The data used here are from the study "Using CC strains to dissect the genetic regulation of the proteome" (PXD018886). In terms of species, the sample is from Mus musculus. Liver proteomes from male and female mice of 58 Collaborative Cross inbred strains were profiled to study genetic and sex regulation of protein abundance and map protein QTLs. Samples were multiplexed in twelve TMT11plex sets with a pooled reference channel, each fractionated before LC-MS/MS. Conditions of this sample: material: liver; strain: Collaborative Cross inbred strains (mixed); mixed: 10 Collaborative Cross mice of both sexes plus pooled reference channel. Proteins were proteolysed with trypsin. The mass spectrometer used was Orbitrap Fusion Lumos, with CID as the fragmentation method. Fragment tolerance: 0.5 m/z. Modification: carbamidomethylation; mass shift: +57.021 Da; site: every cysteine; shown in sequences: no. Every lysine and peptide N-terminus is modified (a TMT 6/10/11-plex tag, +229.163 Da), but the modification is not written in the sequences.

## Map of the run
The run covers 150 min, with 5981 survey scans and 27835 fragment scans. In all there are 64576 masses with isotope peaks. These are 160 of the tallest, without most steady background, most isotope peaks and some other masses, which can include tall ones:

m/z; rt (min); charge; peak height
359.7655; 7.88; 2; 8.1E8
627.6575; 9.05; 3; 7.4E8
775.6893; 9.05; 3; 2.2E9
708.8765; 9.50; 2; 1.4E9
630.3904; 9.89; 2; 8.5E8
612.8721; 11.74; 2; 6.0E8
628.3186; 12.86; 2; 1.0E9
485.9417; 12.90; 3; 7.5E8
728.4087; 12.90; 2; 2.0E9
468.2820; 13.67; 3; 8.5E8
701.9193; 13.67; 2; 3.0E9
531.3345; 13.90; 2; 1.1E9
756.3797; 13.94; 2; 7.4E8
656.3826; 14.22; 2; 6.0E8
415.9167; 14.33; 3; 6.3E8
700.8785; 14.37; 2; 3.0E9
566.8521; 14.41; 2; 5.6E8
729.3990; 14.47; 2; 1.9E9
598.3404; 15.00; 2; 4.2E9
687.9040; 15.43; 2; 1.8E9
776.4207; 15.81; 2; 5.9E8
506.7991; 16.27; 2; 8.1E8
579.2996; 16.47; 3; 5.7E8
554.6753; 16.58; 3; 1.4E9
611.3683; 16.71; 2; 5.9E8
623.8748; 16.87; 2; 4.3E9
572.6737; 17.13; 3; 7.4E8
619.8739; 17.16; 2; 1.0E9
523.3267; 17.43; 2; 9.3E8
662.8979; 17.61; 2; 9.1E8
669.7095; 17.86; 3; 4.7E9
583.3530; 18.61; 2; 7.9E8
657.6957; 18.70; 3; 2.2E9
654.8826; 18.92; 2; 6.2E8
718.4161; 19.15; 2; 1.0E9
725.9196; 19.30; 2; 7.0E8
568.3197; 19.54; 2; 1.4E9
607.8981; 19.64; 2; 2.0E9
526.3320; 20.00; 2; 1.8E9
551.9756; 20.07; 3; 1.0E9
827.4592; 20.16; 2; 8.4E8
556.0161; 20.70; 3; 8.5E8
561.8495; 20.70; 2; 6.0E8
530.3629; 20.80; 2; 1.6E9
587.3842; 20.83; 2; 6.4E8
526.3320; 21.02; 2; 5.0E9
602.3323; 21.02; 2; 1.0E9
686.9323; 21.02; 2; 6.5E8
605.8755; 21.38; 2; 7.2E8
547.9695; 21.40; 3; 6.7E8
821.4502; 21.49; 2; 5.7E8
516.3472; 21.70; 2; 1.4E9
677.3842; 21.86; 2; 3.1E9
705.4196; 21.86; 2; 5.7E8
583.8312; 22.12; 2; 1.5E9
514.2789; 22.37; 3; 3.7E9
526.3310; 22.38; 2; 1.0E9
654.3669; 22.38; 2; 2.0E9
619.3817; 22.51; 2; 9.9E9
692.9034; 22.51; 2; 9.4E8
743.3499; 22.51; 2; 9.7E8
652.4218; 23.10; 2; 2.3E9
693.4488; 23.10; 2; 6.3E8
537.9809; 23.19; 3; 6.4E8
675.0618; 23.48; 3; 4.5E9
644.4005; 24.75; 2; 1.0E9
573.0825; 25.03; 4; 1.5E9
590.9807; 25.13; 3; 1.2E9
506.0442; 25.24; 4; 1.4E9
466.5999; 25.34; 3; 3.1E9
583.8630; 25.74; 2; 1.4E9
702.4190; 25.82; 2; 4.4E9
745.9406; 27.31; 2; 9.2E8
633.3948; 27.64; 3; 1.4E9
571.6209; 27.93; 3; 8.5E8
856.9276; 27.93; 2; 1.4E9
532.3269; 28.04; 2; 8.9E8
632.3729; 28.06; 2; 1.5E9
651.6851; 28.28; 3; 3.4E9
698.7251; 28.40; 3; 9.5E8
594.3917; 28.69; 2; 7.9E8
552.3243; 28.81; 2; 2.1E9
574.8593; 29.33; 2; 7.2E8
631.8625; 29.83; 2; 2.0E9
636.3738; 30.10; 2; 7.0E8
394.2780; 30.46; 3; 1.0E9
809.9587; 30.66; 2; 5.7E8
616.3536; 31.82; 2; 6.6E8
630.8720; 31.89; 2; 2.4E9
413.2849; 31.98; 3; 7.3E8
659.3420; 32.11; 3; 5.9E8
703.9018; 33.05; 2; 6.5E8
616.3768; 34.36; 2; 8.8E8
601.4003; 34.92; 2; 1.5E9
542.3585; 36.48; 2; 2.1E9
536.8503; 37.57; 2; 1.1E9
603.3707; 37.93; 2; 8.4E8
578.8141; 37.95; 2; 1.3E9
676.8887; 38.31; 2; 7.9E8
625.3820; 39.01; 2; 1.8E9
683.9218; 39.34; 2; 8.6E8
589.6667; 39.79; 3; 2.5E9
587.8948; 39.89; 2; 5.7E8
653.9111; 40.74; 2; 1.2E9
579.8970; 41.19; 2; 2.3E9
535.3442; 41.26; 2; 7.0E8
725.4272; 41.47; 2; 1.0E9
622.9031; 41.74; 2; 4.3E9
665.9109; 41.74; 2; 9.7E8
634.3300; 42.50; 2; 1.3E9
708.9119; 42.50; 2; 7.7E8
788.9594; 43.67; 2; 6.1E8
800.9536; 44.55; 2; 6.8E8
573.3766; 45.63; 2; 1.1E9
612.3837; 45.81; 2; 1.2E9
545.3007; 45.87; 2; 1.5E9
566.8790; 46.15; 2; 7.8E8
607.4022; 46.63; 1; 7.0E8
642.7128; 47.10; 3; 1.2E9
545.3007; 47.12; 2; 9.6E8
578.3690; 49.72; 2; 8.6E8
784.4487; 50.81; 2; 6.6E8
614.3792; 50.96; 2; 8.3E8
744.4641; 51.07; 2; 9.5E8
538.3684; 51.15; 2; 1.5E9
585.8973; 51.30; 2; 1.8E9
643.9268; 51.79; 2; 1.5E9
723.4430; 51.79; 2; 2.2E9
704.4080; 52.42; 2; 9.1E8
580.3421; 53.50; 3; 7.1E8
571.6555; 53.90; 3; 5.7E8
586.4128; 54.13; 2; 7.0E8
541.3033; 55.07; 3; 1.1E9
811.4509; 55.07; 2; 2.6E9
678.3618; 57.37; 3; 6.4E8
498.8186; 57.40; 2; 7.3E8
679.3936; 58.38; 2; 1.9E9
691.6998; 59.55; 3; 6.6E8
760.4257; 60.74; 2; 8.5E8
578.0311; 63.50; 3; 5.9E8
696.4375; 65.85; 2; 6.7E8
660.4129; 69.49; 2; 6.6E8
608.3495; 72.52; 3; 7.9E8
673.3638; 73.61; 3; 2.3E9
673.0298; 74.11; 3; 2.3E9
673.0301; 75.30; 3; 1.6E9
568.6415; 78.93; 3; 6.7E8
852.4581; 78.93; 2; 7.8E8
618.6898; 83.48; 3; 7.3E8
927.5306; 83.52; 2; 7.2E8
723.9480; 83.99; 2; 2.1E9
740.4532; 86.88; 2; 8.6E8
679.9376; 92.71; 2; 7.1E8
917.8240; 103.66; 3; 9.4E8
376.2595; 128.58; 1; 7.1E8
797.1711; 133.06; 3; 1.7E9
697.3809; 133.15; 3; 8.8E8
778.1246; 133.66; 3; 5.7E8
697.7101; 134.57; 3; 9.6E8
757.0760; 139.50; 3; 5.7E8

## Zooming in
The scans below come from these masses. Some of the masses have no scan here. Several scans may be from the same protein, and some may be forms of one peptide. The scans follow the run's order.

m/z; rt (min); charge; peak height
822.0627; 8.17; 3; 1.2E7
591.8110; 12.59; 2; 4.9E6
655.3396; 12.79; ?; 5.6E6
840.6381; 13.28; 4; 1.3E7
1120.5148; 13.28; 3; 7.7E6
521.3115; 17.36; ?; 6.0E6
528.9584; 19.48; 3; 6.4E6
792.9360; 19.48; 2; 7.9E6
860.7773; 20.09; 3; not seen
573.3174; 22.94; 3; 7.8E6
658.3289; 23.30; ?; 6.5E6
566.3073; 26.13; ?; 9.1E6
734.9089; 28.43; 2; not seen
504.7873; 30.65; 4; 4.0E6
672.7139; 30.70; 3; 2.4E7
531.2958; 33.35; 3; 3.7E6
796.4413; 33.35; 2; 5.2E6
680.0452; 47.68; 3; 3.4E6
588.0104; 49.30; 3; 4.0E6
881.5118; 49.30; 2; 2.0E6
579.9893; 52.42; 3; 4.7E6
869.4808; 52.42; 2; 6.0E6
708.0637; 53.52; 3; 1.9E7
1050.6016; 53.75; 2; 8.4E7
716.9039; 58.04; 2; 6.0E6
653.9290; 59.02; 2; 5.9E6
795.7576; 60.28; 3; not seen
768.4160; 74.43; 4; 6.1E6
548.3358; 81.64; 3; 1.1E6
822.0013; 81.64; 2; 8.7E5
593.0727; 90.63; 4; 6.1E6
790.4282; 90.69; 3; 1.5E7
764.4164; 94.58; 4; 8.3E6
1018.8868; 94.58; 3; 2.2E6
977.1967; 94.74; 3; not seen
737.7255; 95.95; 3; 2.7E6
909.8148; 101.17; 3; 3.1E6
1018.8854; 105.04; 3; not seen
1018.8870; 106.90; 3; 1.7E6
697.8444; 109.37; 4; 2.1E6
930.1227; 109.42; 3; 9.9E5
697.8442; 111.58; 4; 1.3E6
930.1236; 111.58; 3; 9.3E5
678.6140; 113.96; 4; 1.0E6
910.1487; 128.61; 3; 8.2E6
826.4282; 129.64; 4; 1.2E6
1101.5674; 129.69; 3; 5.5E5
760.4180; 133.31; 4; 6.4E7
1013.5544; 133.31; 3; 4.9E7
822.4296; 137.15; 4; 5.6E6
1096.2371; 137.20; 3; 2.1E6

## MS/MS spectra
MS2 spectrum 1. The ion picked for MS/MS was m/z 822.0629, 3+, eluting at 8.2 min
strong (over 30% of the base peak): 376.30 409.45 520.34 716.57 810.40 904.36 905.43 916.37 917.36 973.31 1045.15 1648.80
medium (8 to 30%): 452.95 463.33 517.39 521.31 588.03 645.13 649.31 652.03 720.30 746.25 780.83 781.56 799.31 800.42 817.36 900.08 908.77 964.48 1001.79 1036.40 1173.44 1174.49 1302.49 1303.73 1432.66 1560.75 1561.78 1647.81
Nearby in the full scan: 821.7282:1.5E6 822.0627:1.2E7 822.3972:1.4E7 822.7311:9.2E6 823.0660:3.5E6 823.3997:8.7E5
Candidate: ENGTDAVQEEEESPAEGSK (0.99)
From: Hypoxia up-regulated protein 1 (Hyou1, Q9JKR6)
Marked peaks: y1 376.30, y6^2+ or b6^2+ 409.45, y7^2+ 452.95, y2 463.33, y8^2+ 517.39, y3 520.34, y3 isotope 521.31, y4 649.31, b10^2+ 652.03, b11^2+ 716.57, y5 720.30, b5 746.25, b12^2+ 780.83, b6-H2O or y6-H2O 799.31, y6 or b6 817.36, y7 904.36, b7 916.37, b16^2+ 973.31, b17^2+ 1001.79, b18-H2O^2+ or b18-NH3^2+ 1036.40, b18^2+ 1045.15, b9 1173.44, b10 1302.49, b12 1560.75, y13 1647.81

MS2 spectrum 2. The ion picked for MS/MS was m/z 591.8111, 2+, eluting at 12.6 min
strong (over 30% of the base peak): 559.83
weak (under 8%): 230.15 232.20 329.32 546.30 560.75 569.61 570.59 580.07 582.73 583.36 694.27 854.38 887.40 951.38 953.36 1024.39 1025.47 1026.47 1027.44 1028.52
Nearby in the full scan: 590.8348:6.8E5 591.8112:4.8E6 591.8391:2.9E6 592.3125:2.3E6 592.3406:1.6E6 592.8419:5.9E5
Candidate: M[Oxidation]NALFEGR (0.60)
From: Pinin (Pnn, O35691), if the peptide is right
Marked peaks: y2 232.20, p-H2O^2+ 582.73, b6 951.38

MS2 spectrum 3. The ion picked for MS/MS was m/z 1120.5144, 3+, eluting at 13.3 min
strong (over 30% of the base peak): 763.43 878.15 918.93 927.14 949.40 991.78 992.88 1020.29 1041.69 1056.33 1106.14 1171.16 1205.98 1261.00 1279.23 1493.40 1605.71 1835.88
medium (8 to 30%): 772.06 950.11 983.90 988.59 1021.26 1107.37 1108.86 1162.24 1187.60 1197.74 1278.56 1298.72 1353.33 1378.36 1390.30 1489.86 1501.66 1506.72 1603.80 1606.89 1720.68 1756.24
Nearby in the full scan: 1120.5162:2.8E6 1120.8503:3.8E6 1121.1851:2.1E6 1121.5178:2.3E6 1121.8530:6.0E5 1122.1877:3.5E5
Candidate: EEELEETGNQHNDVEVEEAGEEEEK (0.99)
From: Pinin (Pnn, O35691)
Marked peaks: y4 763.43, b13^2+ 878.15, b14^2+ 927.14, y6 949.40, b6 988.59, b15^2+ 991.78, y7 1020.29, y7 isotope 1021.26, b16^2+ 1041.69, b17^2+ 1106.14, b19^2+ 1205.98, y9 1278.56, y24^2+ 1501.66, y11 1506.72, y12 1605.71, y12 isotope 1606.89, y13 1720.68

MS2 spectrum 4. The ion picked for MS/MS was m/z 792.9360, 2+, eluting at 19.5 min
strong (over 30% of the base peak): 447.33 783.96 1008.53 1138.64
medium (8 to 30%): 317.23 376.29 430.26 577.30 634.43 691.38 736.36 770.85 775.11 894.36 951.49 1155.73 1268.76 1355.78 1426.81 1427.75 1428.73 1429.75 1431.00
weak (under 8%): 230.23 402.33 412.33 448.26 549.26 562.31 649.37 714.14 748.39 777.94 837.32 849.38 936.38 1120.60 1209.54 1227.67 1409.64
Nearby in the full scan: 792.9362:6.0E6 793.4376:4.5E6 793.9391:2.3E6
Candidate: SLFGGGTSSDAK (0.99)
From: Hypoxia up-regulated protein 1 (Hyou1, Q9JKR6)
Marked peaks: b1 317.23, y1 376.29, a2 402.33, b2-H2O 412.33, b2 430.26, y2 447.33, y2 isotope 448.26, a3 549.26, y3 562.31, b3 577.30, b4 634.43, y4 649.37, b5 691.38, y5 736.36, b6 748.39, p-H2O^2+ 783.96, y6 837.32, b7 849.38, y7 894.36, b8 936.38, y8 951.49, y9 1008.53, b10-H2O 1120.60, b10 1138.64, y10 1155.73, b11 1209.54, y11 1268.76

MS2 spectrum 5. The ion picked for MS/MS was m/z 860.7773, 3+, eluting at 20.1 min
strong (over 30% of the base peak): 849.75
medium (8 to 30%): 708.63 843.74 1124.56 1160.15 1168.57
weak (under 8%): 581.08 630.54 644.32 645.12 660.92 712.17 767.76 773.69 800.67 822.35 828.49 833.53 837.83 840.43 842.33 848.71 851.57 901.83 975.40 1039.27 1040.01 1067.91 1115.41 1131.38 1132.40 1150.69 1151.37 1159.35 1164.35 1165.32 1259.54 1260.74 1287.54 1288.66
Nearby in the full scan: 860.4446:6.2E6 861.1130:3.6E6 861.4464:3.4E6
Candidate: WEEVMANAQETGNLVMDVRR picked at isotope +3 (0.40)
From: LIM domain only 7 (Lmo7, A0AAQ4VMW3), if the peptide is right
Marked peaks: b14^2+ 901.83, b6 975.40, b8 or y10 1160.15

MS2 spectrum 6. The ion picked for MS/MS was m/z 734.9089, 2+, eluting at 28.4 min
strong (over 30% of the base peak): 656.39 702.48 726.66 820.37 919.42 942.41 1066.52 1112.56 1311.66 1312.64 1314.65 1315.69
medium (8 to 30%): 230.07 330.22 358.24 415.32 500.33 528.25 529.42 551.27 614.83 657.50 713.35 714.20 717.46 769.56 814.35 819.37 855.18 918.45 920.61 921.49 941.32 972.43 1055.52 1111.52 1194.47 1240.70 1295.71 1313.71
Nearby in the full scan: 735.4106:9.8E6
Candidate: QGIQYVFQTR (0.99)
From: Alanine--glyoxylate aminotransferase (Agxt, O35423)
Marked peaks: a1 330.22, b1 358.24, b2 415.32, a3 500.33, b3 528.25, y4 551.27, b4 656.39, b5 819.37, b6 918.45, y7 941.32, y9 1111.52

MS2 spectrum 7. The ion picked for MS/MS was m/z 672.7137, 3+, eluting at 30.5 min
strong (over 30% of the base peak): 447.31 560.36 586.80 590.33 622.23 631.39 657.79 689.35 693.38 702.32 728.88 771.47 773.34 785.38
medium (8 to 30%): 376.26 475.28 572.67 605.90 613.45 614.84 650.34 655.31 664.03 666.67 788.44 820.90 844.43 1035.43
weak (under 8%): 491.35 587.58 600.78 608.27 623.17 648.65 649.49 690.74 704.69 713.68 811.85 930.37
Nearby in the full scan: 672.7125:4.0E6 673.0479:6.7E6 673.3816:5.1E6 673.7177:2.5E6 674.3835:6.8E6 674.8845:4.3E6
Candidate: NIFSTQDHAAAAIAK (0.99)
From: Adenosylhomocysteinase (Ahcy, P50247)
Marked peaks: y1 376.26, y2 447.31, y8^2+ 491.35, y3 560.36, b8^2+ 586.80, b9^2+ 622.23, y4 631.39, b10^2+ 657.79, p-H2O^3+ 666.67, b11^2+ 693.38, y5 702.32, b12^2+ 728.88, y6 773.34, b13^2+ 785.38, b14-H2O^2+ 811.85, b14^2+ 820.90, y7 844.43, b7 1035.43

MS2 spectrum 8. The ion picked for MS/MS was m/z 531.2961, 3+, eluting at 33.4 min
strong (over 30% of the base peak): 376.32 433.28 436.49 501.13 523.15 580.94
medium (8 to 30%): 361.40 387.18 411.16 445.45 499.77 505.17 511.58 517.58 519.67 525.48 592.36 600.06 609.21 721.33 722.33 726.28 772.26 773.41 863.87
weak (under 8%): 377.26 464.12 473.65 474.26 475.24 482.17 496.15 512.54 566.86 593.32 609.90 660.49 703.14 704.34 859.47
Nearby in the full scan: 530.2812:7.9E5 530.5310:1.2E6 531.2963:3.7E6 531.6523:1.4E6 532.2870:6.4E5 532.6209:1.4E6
Candidate: EWNIVESEK (0.99)
From: RNA polymerase-associated protein RTF1 homolog (Rtf1, A2AQ19)
Marked peaks: y4^2+ 361.40, y1 376.32, y1 isotope 377.26, b4^2+ 387.18, y5^2+ 411.16, b5^2+ 436.49, b6^2+ 501.13, y2 505.17, p-H2O^3+ 525.48, y3 592.36, y3 isotope 593.32, y4-NH3 704.34, y4 721.33, b4 772.26

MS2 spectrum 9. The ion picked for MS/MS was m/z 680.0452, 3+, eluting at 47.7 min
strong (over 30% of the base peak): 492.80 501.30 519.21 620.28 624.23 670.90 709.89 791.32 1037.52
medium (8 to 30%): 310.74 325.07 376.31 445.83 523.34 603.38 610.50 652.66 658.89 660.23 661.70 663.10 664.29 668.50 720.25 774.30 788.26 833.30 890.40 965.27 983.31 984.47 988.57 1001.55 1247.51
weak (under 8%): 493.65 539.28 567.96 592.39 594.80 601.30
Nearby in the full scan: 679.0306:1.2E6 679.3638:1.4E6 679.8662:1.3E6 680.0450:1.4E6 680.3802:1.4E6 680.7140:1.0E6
Candidate: QAQYLGM[Oxidation]PINGPFK (0.98)
From: Adenosylhomocysteinase (Ahcy, P50247)
Marked peaks: y3^2+ 310.74, y1 376.31, b6^2+ 445.83, y7^2+ 501.30, b7^2+ 519.21, y2 523.34, b3-H2O 539.28, b8^2+ 567.96, y9^2+ or y3-NH3 603.38, y3 620.28, b9^2+ 624.23, y10^2+ or y4-NH3 660.23, b11^2+ 709.89, b4 720.25, y5-NH3 774.30, y5 791.32, b5 833.30, b6 890.40, y7-NH3 984.47, y7 1001.55, b7 1037.52, b9 1247.51

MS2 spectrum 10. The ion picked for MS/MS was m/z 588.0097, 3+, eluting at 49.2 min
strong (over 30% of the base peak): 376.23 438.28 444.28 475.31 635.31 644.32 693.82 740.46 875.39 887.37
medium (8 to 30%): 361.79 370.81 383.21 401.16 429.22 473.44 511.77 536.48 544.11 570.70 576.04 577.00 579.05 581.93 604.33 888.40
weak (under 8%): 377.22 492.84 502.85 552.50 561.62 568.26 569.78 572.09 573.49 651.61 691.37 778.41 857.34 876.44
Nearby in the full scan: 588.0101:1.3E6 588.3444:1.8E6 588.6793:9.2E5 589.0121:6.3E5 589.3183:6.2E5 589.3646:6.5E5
Candidate: GPLATAFPSSEVK (0.99)
From: Centromere/kinetochore protein zw10 homolog (Zw10, O54692)
Marked peaks: b6-H2O^2+ 361.79, b6^2+ 370.81, y1 376.23, y1 isotope 377.22, y6-H2O^2+ 429.22, y6^2+ 438.28, b7^2+ 444.28, y2 475.31, b8^2+ 492.84, y7-H2O^2+ 502.85, y7^2+ 511.77, b9^2+ 536.48, b4 568.26, b10-H2O^2+ 570.70, p-H2O^3+ 581.93, y3 604.33, b11-H2O^2+ 635.31, b11^2+ 644.32, y4 691.37, b12^2+ 693.82, b6 740.46, y5 778.41, y6 875.39, y6 isotope 876.44, b7 887.37, b7 isotope 888.40

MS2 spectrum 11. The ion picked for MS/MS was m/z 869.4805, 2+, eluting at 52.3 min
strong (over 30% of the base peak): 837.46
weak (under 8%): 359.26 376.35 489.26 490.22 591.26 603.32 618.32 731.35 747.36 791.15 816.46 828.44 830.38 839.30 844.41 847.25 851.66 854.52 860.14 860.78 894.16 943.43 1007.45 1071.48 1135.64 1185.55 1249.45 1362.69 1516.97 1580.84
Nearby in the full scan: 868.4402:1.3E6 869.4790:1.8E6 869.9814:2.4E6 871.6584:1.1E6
Candidate: EMLQIM[Oxidation]EEIK (0.90)
From: Alanine--glyoxylate aminotransferase (Agxt, O35423)
Marked peaks: y1 376.35, b2 490.22, b3 603.32, y3 618.32, b4 731.35, y4 747.36, b5 844.41, b8 1249.45

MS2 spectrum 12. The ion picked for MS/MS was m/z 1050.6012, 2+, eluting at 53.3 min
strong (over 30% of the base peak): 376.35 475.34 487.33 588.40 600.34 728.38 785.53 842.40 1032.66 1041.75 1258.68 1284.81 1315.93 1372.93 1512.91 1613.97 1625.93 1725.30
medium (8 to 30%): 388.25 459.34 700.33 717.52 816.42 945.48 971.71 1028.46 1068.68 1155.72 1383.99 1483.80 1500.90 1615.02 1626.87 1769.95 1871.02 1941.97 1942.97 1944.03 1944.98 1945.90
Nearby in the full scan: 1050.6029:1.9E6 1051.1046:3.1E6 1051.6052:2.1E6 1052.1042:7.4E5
Candidate: TGVLQGGPESEVEIVK (0.99)
From: Pyruvate kinase PKLR (Pklr, P53657)
Marked peaks: y1 376.35, b2 388.25, a3 459.34, y2 475.34, b3 487.33, y3 588.40, b4 600.34, a5 or y4-NH3 700.33, y4 717.52, b5 728.38, b6 785.53, y5 816.42, b7 842.40, y6 945.48, y7 1032.66, p-H2O^2+ 1041.75, b9 1068.68, b10 1155.72, y9 1258.68, b11 1284.81, y10 1315.93, y11 1372.93, b12 1383.99, y12-NH3 1483.80, y12 1500.90, b13 1512.91, y13 1613.97, y13 isotope 1615.02, b14 1625.93, b14 isotope 1626.87, y15 1769.95

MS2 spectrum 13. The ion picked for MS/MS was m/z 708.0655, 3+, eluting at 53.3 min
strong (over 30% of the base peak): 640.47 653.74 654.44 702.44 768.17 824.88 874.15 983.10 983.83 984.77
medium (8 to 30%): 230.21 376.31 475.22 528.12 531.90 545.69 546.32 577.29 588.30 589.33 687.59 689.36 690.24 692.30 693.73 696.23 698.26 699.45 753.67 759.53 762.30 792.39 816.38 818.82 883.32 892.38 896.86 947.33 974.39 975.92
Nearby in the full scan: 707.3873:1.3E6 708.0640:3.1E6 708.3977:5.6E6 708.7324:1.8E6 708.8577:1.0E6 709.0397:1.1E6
Compared with scan 12, this peptide measures about 21.99 Da heavier. Shared peaks include that scan's y1, y2, y3 and y5.
Candidate: TGVLQGGPESEVEIVK with a sodium ion in place of a proton (+21.982 Da) (unlocalised) (0.90)
From: Pyruvate kinase PKLR (Pklr, P53657)
Marked peaks: y1 376.31, y2 475.22, b9^2+ 545.69, y3 588.30, y9^2+ 640.47, b11^2+ 653.74, y11^2+ 698.26, y4-H2O 699.45, y12^2+ 762.30, b13^2+ 768.17, y5 816.38, y13^2+ 818.82, b14^2+ 824.88, b15^2+ 874.15, y15^2+ 896.86

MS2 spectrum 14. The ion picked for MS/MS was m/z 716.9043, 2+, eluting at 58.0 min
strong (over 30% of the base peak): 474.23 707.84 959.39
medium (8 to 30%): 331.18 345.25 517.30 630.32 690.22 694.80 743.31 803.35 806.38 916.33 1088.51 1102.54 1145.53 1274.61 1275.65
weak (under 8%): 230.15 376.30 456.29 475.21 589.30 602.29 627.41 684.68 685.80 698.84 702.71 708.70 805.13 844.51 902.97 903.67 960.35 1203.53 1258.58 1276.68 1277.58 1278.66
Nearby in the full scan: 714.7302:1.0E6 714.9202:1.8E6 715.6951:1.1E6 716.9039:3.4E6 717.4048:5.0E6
Candidate: TWLLTDEGLR (0.99)
From: RNA polymerase II-associated protein 1 (Rpap1, Q80TE0)
Marked peaks: b1 331.18, y3 345.25, y4-H2O 456.29, y4 474.23, y4 isotope 475.21, b2 517.30, y5 589.30, a3 602.29, b3 630.32, y6 690.22, p-H2O^2+ 707.84, b4 743.31, y7 803.35, b5 844.51, y8 916.33, b6 959.39, b6 isotope 960.35, b7 1088.51, y9 1102.54, b8 1145.53, b9 1258.58

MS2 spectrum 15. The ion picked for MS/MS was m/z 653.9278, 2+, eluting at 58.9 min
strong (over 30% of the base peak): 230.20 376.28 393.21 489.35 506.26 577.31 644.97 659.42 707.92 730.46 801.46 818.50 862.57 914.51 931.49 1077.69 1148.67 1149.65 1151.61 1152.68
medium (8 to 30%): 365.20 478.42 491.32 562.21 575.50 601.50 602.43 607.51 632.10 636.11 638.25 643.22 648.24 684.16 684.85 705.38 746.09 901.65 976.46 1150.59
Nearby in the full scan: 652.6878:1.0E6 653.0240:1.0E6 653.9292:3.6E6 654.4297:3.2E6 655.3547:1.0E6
Candidate: FISQLLK (0.70) / IYQALIK (0.20)
From: Serine/threonine-protein phosphatase 6 regulatory subunit 2 (Ppp6r2, Q8R3Q2), if the peptide is right
Marked peaks for the first candidate: y1 376.28, y2 489.35, b3 577.31, y3 602.43, p-H2O^2+ 644.97, b4 705.38, y4 730.46, b5-NH3 801.46, b5 818.50, b6-NH3 914.51, b6 931.49

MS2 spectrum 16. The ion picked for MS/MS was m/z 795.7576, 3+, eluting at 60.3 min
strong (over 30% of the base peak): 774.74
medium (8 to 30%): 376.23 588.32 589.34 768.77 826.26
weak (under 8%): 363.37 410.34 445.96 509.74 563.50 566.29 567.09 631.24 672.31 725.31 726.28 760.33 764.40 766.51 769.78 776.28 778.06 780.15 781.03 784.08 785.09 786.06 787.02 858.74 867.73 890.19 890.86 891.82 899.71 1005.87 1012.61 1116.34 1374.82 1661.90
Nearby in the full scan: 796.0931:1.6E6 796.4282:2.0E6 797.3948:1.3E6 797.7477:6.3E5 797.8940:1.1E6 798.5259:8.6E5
Candidate: TNQVM[Oxidation]AQIELWTHPDK (0.99)
From: Adenosylhomocysteinase (Ahcy, P50247)
Marked peaks: y4^2+ 363.37, y1 376.23, y7^2+ 563.50, y3 588.32, b4 672.31, y4 725.31, y4 isotope 726.28, y11-H2O^2+ 774.74, y11^2+ 784.08, y5 826.26, b13^2+ 899.71, y6 1012.61

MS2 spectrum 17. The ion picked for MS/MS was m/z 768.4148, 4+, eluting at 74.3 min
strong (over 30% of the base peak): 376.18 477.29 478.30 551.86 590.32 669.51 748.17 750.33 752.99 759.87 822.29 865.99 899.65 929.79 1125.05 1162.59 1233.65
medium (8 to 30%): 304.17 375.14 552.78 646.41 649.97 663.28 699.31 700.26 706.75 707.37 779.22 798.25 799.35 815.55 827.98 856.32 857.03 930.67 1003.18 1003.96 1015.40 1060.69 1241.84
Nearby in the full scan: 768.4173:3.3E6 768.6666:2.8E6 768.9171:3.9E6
Candidate: CNLAGKPVVCATQM[Oxidation]LESM[Oxidation]ITK (0.99)
From: Pyruvate kinase PKLR (Pklr, P53657)
Marked peaks: y1 376.18, y2 477.29, y2 isotope 478.30, b6^2+ 551.86, y3 590.32, b8^2+ 649.97, b9^2+ 699.31, b10^2+ 779.22, b12-H2O^2+ or y19^3+ 856.32, b13^2+ 929.79, b14^2+ 1003.18

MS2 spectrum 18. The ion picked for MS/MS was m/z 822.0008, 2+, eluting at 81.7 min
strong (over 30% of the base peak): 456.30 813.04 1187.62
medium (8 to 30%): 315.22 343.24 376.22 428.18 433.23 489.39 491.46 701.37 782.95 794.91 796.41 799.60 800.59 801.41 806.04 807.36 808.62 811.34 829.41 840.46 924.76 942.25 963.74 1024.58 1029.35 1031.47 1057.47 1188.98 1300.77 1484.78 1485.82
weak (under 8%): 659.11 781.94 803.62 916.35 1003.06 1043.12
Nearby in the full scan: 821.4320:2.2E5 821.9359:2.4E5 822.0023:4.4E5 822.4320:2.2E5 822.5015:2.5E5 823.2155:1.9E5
Candidate: LLPSSSPLWGK (0.99)
From: Nucleolar complex protein 2 homolog (Noc2l, Q9WV70)
Marked peaks: a1 315.22, b1 343.24, y1 376.22, a2 428.18, y2 433.23, b2 456.30, b6-H2O 796.41, p-H2O^2+ 813.04, y5 829.41, y6 916.35, b8 1024.58, y9 1187.62, y10 1300.77

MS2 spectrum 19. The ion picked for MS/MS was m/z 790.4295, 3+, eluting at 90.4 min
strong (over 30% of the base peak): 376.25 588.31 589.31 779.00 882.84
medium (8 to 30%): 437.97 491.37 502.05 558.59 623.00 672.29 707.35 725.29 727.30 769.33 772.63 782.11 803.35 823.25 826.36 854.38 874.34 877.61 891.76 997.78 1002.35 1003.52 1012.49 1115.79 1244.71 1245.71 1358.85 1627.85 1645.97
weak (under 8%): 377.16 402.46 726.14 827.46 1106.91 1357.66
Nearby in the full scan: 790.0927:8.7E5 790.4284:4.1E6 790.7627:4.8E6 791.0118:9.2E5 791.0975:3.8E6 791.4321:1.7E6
Relative to scan 16, the neutral mass is about 15.98 Da lighter. Shared peaks include that scan's b4, y1, y3, y4, y5 and y6. Moved by the same mass, divided by the ion's charge: scan 16's b13^2+ to 891.76.
Candidate: TNQVMAQIELWTHPDK (0.99)
From: Adenosylhomocysteinase (Ahcy, P50247)
Marked peaks: y1 376.25, y1 isotope 377.16, b5^2+ 402.46, y2 491.37, b8^2+ 558.59, y3 588.31, y3 isotope 589.31, b9^2+ 623.00, b4 672.29, y4-H2O 707.35, y4 725.29, y4 isotope 726.14, b11^2+ 772.63, b5 803.35, b12^2+ 823.25, y5 826.36, y5 isotope 827.46, b6 874.34, b13-H2O^2+ or b13-NH3^2+ 882.84, b13^2+ 891.76, b15^2+ 997.78, b7 1002.35, y6 1012.49, b9 1244.71, b9 isotope 1245.71, b10 1357.66

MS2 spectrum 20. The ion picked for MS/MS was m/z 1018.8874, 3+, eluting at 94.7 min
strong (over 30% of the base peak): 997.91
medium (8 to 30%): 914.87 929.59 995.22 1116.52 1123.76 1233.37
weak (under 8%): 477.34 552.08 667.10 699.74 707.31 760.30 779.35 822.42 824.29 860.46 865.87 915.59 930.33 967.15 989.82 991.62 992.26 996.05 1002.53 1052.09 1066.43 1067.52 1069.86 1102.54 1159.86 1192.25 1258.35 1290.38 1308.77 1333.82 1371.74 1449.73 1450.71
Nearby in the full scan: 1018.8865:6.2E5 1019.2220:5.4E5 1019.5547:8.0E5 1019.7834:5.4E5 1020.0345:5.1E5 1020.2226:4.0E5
Compared with scan 17, this peptide measures about 15.99 Da lighter. The peaks in common include that scan's b10^2+ and b13^2+. Moved by the same mass, divided by the ion's charge: scan 17's b14^2+ to 995.22.
Candidate: CNLAGKPVVCATQMLESM[Oxidation]ITK (0.98)
From: Pyruvate kinase PKLR (Pklr, P53657)
Marked peaks: b10^2+ 779.35, y5 824.29, b13^2+ 929.59, b14^2+ 995.22, y7 1066.43, b6 1102.54, b16^2+ 1116.52, b18^2+ 1233.37

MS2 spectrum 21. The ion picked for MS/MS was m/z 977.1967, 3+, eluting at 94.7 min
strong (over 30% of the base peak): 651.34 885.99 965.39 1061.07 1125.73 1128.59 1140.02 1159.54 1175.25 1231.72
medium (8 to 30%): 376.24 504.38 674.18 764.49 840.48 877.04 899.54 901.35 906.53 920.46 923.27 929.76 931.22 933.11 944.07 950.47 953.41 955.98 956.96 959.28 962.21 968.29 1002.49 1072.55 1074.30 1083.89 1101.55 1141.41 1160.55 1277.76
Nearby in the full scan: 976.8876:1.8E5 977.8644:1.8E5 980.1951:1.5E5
Candidate: LETTPSITSPPENTMVTHLFQK (0.90)
From: Serine/threonine-protein phosphatase 6 regulatory subunit 2 (Ppp6r2, Q8R3Q2)
Marked peaks: y1 376.24, y2 504.38, y3 651.34, b4 674.18, y4 764.49, b14-H2O^2+ or b6-H2O 840.48, y13-H2O^2+ 877.04, y13^2+ 885.99, y5 901.35, y14-H2O^2+ 920.46, y14^2+ 929.76, b7-H2O 953.41, y6 1002.49, b8 1072.55, b18^2+ 1083.89, y7 1101.55, y18^2+ 1128.59, b19^2+ 1140.02, b9 1159.54, b9 isotope 1160.55, b21^2+ 1277.76

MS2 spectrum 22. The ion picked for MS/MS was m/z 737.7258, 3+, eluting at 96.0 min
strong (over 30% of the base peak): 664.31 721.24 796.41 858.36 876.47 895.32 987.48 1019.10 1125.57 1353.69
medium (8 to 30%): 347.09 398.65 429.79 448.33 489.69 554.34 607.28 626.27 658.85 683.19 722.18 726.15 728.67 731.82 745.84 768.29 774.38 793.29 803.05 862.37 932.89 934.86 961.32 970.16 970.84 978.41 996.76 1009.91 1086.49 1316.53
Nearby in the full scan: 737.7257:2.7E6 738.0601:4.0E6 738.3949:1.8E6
Candidate: IGPEGLVTEVEHGGFLGN[Deamidated]R (0.98)
From: Pyruvate kinase PKLR (Pklr, P53657)
Marked peaks: y3 347.09, b6^2+ 398.65, y8^2+ 429.79, b7^2+ 448.33, b9-H2O^2+ 554.34, y5 607.28, b4 626.27, y12^2+ 658.85, y6 664.31, b5 683.19, y7 721.24, y7 isotope 722.18, p-H2O^3+ 731.82, b12^2+ 745.84, b13^2+ 774.38, y15^2+ 793.29, b6 796.41, b14^2+ 803.05, y8 858.36, b15^2+ 876.47, b16^2+ 932.89, y18^2+ 934.86, b17^2+ 961.32, y9 987.48, b18^2+ 1019.10, y10 1086.49, b9 1125.57, y12 1316.53, b11 1353.69

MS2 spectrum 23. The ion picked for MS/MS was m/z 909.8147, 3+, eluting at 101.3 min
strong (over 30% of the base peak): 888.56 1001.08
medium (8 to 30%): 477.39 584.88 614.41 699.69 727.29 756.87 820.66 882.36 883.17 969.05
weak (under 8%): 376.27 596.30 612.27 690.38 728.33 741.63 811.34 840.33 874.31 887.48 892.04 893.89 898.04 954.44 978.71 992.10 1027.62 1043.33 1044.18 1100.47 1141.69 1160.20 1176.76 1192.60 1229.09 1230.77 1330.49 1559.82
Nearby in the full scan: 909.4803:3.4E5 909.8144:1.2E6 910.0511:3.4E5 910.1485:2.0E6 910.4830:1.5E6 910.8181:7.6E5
Candidate: DGPLN[Deamidated]M[Oxidation]ILDDGGDLTNLIHTK (0.98)
From: Adenosylhomocysteinase (Ahcy, P50247)
Marked peaks: y1 376.27, y2 477.39, y8^2+ 584.88, y3-H2O 596.30, b4 612.27, y3 614.41, y11-H2O^2+ 690.38, y11^2+ 699.69, y4 or b5 727.29, y12^2+ 756.87, y5 840.33, b6 874.31, b15^2+ 887.48, y6 954.44, y16^2+ or b17^2+ 1001.08, b8 1100.47, b20^2+ 1176.76, b10 1330.49, b13 1559.82

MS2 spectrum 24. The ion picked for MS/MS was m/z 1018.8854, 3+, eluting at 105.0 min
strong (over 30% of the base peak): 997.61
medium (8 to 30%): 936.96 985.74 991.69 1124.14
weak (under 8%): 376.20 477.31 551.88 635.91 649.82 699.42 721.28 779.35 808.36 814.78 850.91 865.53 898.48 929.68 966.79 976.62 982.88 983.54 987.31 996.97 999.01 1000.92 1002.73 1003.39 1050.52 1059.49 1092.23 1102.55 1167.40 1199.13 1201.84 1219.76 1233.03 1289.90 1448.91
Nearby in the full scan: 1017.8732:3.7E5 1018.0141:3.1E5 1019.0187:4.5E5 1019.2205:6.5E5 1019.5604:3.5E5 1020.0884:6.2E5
Same precursor as scan 20, but 10 min later. A modification may sit on another residue here, which would move the fragments between the two sites. Shared peaks include scan 20's b6, b10^2+, b13^2+ and b18^2+.
Candidate: CNLAGKPVVCATQM[Oxidation]LESMITK (0.99)
From: Pyruvate kinase PKLR (Pklr, P53657)
Marked peaks: y1 376.20, y2 477.31, b6^2+ 551.88, b9^2+ 699.42, y4 721.28, b10^2+ 779.35, y5 808.36, b12^2+ 865.53, b13^2+ 929.68, b15^2+ 1059.49, b6 1102.55, b16^2+ 1124.14, y18^2+ 1219.76, b18^2+ 1233.03, b19^2+ 1289.90

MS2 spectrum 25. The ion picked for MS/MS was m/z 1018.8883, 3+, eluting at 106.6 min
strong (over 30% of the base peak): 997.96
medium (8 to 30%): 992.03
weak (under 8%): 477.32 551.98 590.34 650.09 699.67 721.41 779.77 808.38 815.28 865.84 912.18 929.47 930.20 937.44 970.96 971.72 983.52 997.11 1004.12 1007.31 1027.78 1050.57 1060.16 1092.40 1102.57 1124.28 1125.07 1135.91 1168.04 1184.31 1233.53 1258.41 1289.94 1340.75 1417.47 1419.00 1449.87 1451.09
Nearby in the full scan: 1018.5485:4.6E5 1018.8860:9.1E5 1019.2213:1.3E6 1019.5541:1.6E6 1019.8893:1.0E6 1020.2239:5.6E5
The same precursor as scan 24, but 2 min later. Shared peaks include scan 24's b6, b13^2+, y2, y4 and y5.
Candidate: CNLAGKPVVCATQM[Oxidation]LESMITK (0.99)
From: Pyruvate kinase PKLR (Pklr, P53657)
Marked peaks: y2 477.32, y3 590.34, y4 721.41, y5 808.38, b13^2+ 929.47, y6 937.44, y7 1050.57, b6 1102.57, y17^2+ 1184.31

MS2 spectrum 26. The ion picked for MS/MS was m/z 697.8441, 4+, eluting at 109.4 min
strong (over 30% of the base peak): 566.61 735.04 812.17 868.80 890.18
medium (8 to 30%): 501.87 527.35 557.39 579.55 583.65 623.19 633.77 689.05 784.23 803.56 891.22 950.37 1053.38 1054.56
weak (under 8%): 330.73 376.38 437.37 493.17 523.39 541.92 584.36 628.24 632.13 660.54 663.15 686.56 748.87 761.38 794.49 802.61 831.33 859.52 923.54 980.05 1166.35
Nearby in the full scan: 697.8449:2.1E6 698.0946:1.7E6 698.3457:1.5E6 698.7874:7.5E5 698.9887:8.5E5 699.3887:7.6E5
Candidate: GETDEEYLW[Dioxidation]CIEQTLHFK (0.90)
From: Adenosylhomocysteinase (Ahcy, P50247)
Marked peaks: y3^2+ 330.73, y1 376.38, y6^2+ 501.87, y2 523.39, b7^2+ 527.35, y7^2+ 566.61, y11^3+ 579.55, b8^2+ 583.65, y8^2+ 623.19, b4 632.13, y12^3+ 633.77, b5 761.38, y10^2+ 812.17, y11-H2O^2+ 859.52, y11^2+ 868.80, b6 890.18, b6 isotope 891.22, y12^2+ 950.37, b7 1053.38, b7 isotope 1054.56, b8 1166.35

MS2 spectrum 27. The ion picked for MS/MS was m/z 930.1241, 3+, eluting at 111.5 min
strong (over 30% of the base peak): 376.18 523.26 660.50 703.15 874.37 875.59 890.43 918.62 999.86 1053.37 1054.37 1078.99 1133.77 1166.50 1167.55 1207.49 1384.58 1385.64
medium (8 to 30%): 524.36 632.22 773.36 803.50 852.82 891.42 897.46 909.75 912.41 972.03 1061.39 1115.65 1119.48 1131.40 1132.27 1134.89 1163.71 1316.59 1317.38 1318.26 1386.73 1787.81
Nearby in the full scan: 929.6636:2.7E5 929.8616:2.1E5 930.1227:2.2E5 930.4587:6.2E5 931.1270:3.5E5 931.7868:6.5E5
The same neutral mass as scan 26, in a different charge state, but 2 min later. Recurring here: scan 26's b4, b6, b7, b8, y1 and y2.
Candidate: GETDEEYLW[Dioxidation]CIEQTLHFK (0.90)
From: Adenosylhomocysteinase (Ahcy, P50247)
Marked peaks: y1 376.18, y2 523.26, b4 632.22, y3 660.50, y9^2+ 703.15, y4 773.36, y5 874.37, b6 890.43, b6 isotope 891.42, b7 1053.37, b7 isotope 1054.37, y14^2+ 1078.99, y7 1131.40, b16^2+ 1133.77, b8 1166.50, b17^2+ 1207.49, b9 1384.58

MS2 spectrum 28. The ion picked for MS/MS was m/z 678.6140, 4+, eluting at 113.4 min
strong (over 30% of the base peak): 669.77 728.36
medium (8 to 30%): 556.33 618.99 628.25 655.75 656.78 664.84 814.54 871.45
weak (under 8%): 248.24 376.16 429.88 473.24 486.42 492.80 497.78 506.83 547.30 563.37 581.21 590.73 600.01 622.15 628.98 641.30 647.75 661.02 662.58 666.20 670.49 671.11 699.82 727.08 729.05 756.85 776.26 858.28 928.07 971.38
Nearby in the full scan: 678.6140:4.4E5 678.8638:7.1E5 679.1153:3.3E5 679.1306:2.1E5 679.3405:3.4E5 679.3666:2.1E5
Compared with scan 23, this peptide measures about 16.00 Da lighter. The peaks in common include that scan's y1 and y12^2+. Shifted by that mass: that scan's b6 to 858.28.
Candidate: DGPLN[Deamidated]MILDDGGDLTNLIHTK (0.75)
From: Adenosylhomocysteinase (Ahcy, P50247), if the peptide is right
Marked peaks: y1 376.16, y15^3+ 618.99, y10^2+ 671.11, y12^2+ 756.85, y13^2+ 814.54, b6 858.28, y14^2+ 871.45, b7 971.38

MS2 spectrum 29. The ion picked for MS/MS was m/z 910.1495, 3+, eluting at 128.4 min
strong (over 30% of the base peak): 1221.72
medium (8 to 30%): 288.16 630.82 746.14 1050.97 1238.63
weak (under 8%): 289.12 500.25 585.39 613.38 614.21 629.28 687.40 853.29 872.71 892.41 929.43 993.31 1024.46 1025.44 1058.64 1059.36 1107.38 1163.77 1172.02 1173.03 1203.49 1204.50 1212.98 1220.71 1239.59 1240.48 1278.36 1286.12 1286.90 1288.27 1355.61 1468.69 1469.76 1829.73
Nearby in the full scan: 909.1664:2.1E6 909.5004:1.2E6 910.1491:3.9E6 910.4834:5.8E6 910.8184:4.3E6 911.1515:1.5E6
Candidate: GVNLPNAEVDLPGLSEQDLLDLR + a sodium ion in place of a proton (+21.982 Da) (site open) (0.40)
From: Pyruvate kinase PKLR (Pklr, P53657), if the peptide is right
Marked peaks: y2 288.16, b3 500.25, b4 613.38, b4 isotope 614.21, y5 629.28, b10^2+ 630.82, b16^2+ 929.43, b17^2+ 993.31, b8 1024.46, b8 isotope 1025.44, b18^2+ 1050.97, y19^2+ 1058.64, y22^2+ 1221.72, y13 1468.69

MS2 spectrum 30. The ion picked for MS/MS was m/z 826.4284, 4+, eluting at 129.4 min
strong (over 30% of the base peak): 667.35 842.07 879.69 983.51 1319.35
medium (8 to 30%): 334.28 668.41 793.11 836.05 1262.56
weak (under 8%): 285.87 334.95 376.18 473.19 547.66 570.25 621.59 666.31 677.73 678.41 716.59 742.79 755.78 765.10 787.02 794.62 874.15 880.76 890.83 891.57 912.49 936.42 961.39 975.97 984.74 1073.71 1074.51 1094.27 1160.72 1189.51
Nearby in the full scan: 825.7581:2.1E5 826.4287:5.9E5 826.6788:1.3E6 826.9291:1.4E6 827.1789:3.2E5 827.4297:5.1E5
Candidate: TFPVQEYFLEDCIQM[Oxidation]TQFIPPPK (0.90)
From: ATP-dependent RNA helicase A (Dhx9, O70133)
Marked peaks: y3^2+ 285.87, y4^2+ 334.28, y1 376.18, y2 473.19, y3 570.25, y4 667.35, y4 isotope 668.41, b12^2+ 879.69, b13^2+ 936.42, b18^2+ 1262.56

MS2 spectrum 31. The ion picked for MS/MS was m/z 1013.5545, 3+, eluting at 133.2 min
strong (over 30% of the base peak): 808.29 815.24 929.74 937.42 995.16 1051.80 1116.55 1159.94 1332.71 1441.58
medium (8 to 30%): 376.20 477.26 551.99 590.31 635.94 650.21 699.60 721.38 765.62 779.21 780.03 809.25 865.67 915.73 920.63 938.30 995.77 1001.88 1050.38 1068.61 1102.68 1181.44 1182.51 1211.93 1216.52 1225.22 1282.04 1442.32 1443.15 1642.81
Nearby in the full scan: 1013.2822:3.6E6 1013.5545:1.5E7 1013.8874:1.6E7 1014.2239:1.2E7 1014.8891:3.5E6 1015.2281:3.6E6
Compared with scan 24, this peptide measures about 15.99 Da lighter. Recurring here: that scan's b9^2+, b10^2+, b12^2+, b13^2+, y1, y2, y4 and y5. Moved by the same mass, divided by the ion's charge: that scan's b15^2+ to 1051.80, b16^2+ to 1116.55, b18^2+ to 1225.22, b19^2+ to 1282.04, y18^2+ to 1211.93.
Candidate: CNLAGKPVVCATQMLESMITK (0.99)
From: Pyruvate kinase PKLR (Pklr, P53657)
Marked peaks: y1 376.20, y2 477.26, b6^2+ 551.99, y3 590.31, b8^2+ 650.21, b9^2+ 699.60, y4 721.38, y16^3+ 765.62, b10^2+ 779.21, y5 808.29, y5 isotope 809.25, b11^2+ 815.24, b12^2+ 865.67, y14^2+ or b13-H2O^2+ 920.63, b13^2+ 929.74, y6 937.42, y6 isotope 938.30, b14^2+ 995.16, y7 1050.38, b15^2+ 1051.80, b6 1102.68, b16^2+ 1116.55, b17^2+ 1159.94, y8 1181.44, b7-NH3 1182.51, y18^2+ 1211.93, b18-NH3^2+ or b18-H2O^2+ 1216.52, b18^2+ 1225.22, b19^2+ 1282.04

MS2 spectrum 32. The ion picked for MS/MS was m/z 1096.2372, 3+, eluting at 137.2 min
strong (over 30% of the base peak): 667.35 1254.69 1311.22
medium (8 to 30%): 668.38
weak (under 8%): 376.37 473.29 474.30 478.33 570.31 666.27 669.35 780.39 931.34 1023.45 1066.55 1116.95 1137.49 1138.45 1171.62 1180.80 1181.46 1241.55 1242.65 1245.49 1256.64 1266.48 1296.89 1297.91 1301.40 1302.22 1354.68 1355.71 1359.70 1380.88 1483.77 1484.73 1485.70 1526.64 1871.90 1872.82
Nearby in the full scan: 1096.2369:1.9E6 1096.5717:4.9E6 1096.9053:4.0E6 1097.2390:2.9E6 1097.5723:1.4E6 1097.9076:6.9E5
Compared with scan 30, the neutral mass is about 15.99 Da lighter. Recurring here: that scan's y1, y2, y3 and y4.
Candidate: TFPVQEYFLEDCIQMTQFIPPPK (0.99)
From: ATP-dependent RNA helicase A (Dhx9, O70133)
Marked peaks: y1 376.37, y2 473.29, y2 isotope 474.30, y3 570.31, y4 667.35, y4 isotope 668.38, b16^2+ 1116.95, b17^2+ 1180.80, b8 1241.55, b8 isotope 1242.65, b9 1354.68, b10 1483.77, b10 isotope 1484.73, b13 1871.90

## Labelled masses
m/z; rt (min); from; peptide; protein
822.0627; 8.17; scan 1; ENGTDAVQEEEESPAEGSK; Hyou1
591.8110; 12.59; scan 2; M[Oxidation]NALFEGR (uncertain); Pnn, if the peptide is right
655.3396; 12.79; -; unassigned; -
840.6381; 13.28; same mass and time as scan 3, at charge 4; EEELEETGNQHNDVEVEEAGEEEEK; Pnn
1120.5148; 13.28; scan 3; EEELEETGNQHNDVEVEEAGEEEEK; Pnn
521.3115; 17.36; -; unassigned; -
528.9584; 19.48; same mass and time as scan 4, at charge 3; SLFGGGTSSDAK; Hyou1
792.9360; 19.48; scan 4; SLFGGGTSSDAK; Hyou1
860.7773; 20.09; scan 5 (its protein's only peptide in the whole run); WEEVMANAQETGNLVMDVRR picked at isotope +3 (only a guess); Lmo7, if the peptide is right (rests on one peptide)
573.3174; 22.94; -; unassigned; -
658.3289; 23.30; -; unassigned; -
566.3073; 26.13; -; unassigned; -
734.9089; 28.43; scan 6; QGIQYVFQTR; Agxt
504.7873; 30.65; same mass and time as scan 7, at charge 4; NIFSTQDHAAAAIAK; Ahcy
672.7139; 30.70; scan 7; NIFSTQDHAAAAIAK; Ahcy
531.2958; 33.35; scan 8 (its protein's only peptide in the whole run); EWNIVESEK; Rtf1 (rests on one peptide)
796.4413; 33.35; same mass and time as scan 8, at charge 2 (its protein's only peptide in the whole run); EWNIVESEK; Rtf1 (rests on one peptide)
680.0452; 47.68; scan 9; QAQYLGM[Oxidation]PINGPFK; Ahcy
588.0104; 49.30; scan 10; GPLATAFPSSEVK; Zw10
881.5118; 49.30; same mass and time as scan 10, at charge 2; GPLATAFPSSEVK; Zw10
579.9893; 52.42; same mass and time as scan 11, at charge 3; EMLQIM[Oxidation]EEIK; Agxt
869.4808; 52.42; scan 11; EMLQIM[Oxidation]EEIK; Agxt
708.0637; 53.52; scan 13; TGVLQGGPESEVEIVK plus a sodium ion in place of a proton (+21.982 Da), site not determined; Pklr
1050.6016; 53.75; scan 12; TGVLQGGPESEVEIVK; Pklr
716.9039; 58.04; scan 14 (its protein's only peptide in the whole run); TWLLTDEGLR; Rpap1 (rests on one peptide)
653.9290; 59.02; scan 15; FISQLLK (uncertain); Ppp6r2, if the peptide is right
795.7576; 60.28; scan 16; TNQVM[Oxidation]AQIELWTHPDK; Ahcy
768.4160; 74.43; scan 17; CNLAGKPVVCATQM[Oxidation]LESM[Oxidation]ITK; Pklr
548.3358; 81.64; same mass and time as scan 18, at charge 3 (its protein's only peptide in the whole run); LLPSSSPLWGK; Noc2l (rests on one peptide)
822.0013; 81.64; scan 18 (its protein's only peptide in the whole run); LLPSSSPLWGK; Noc2l (rests on one peptide)
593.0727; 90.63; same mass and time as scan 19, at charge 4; TNQVMAQIELWTHPDK; Ahcy
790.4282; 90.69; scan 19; TNQVMAQIELWTHPDK; Ahcy
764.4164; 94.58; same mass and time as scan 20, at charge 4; CNLAGKPVVCATQMLESM[Oxidation]ITK; Pklr
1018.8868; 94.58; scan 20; CNLAGKPVVCATQMLESM[Oxidation]ITK; Pklr
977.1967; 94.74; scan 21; LETTPSITSPPENTMVTHLFQK; Ppp6r2
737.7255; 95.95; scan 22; IGPEGLVTEVEHGGFLGN[Deamidated]R; Pklr
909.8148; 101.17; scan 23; DGPLN[Deamidated]M[Oxidation]ILDDGGDLTNLIHTK; Ahcy
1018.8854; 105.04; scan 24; CNLAGKPVVCATQM[Oxidation]LESMITK; Pklr
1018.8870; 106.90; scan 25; CNLAGKPVVCATQM[Oxidation]LESMITK; Pklr
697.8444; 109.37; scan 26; GETDEEYLW[Dioxidation]CIEQTLHFK; Ahcy
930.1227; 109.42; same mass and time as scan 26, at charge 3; GETDEEYLW[Dioxidation]CIEQTLHFK; Ahcy
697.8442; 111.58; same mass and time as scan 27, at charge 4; GETDEEYLW[Dioxidation]CIEQTLHFK; Ahcy
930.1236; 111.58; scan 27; GETDEEYLW[Dioxidation]CIEQTLHFK; Ahcy
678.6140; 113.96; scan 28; DGPLN[Deamidated]MILDDGGDLTNLIHTK (uncertain); Ahcy, if the peptide is right
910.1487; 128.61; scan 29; GVNLPNAEVDLPGLSEQDLLDLR plus a sodium ion in place of a proton (+21.982 Da), site not determined (only a guess); Pklr, if the peptide is right
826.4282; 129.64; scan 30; TFPVQEYFLEDCIQM[Oxidation]TQFIPPPK; Dhx9
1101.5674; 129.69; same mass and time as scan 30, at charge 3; TFPVQEYFLEDCIQM[Oxidation]TQFIPPPK; Dhx9
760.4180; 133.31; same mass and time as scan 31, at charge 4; CNLAGKPVVCATQMLESMITK; Pklr
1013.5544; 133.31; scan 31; CNLAGKPVVCATQMLESMITK; Pklr
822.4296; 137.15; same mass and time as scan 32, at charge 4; TFPVQEYFLEDCIQMTQFIPPPK; Dhx9
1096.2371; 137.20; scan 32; TFPVQEYFLEDCIQMTQFIPPPK; Dhx9

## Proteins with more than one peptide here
- Scans 1 and 4: 2 peptides of Hypoxia up-regulated protein 1 (Hyou1, Q9JKR6). These scans cover residues 583-613 of its 999 residues.
- Scans 6 and 11: 2 peptides of Alanine--glyoxylate aminotransferase (Agxt, O35423). These scans cover residues 74-93 of its 414 residues.
- Scans 7, 9, 16, 19, 23, 26 and 27: 5 peptides of Adenosylhomocysteinase (Ahcy, P50247). These scans cover residues 80-94, 104-142, 363-378 and 413-426 of its 432 residues. Scan 28 may belong here too.
- Scans 12, 13, 17, 20, 22, 24, 25 and 31: 3 peptides of Pyruvate kinase PKLR (Pklr, P53657). These scans cover residues 164-179, 231-249 and 360-380 of its 574 residues. Scan 29 may belong here too.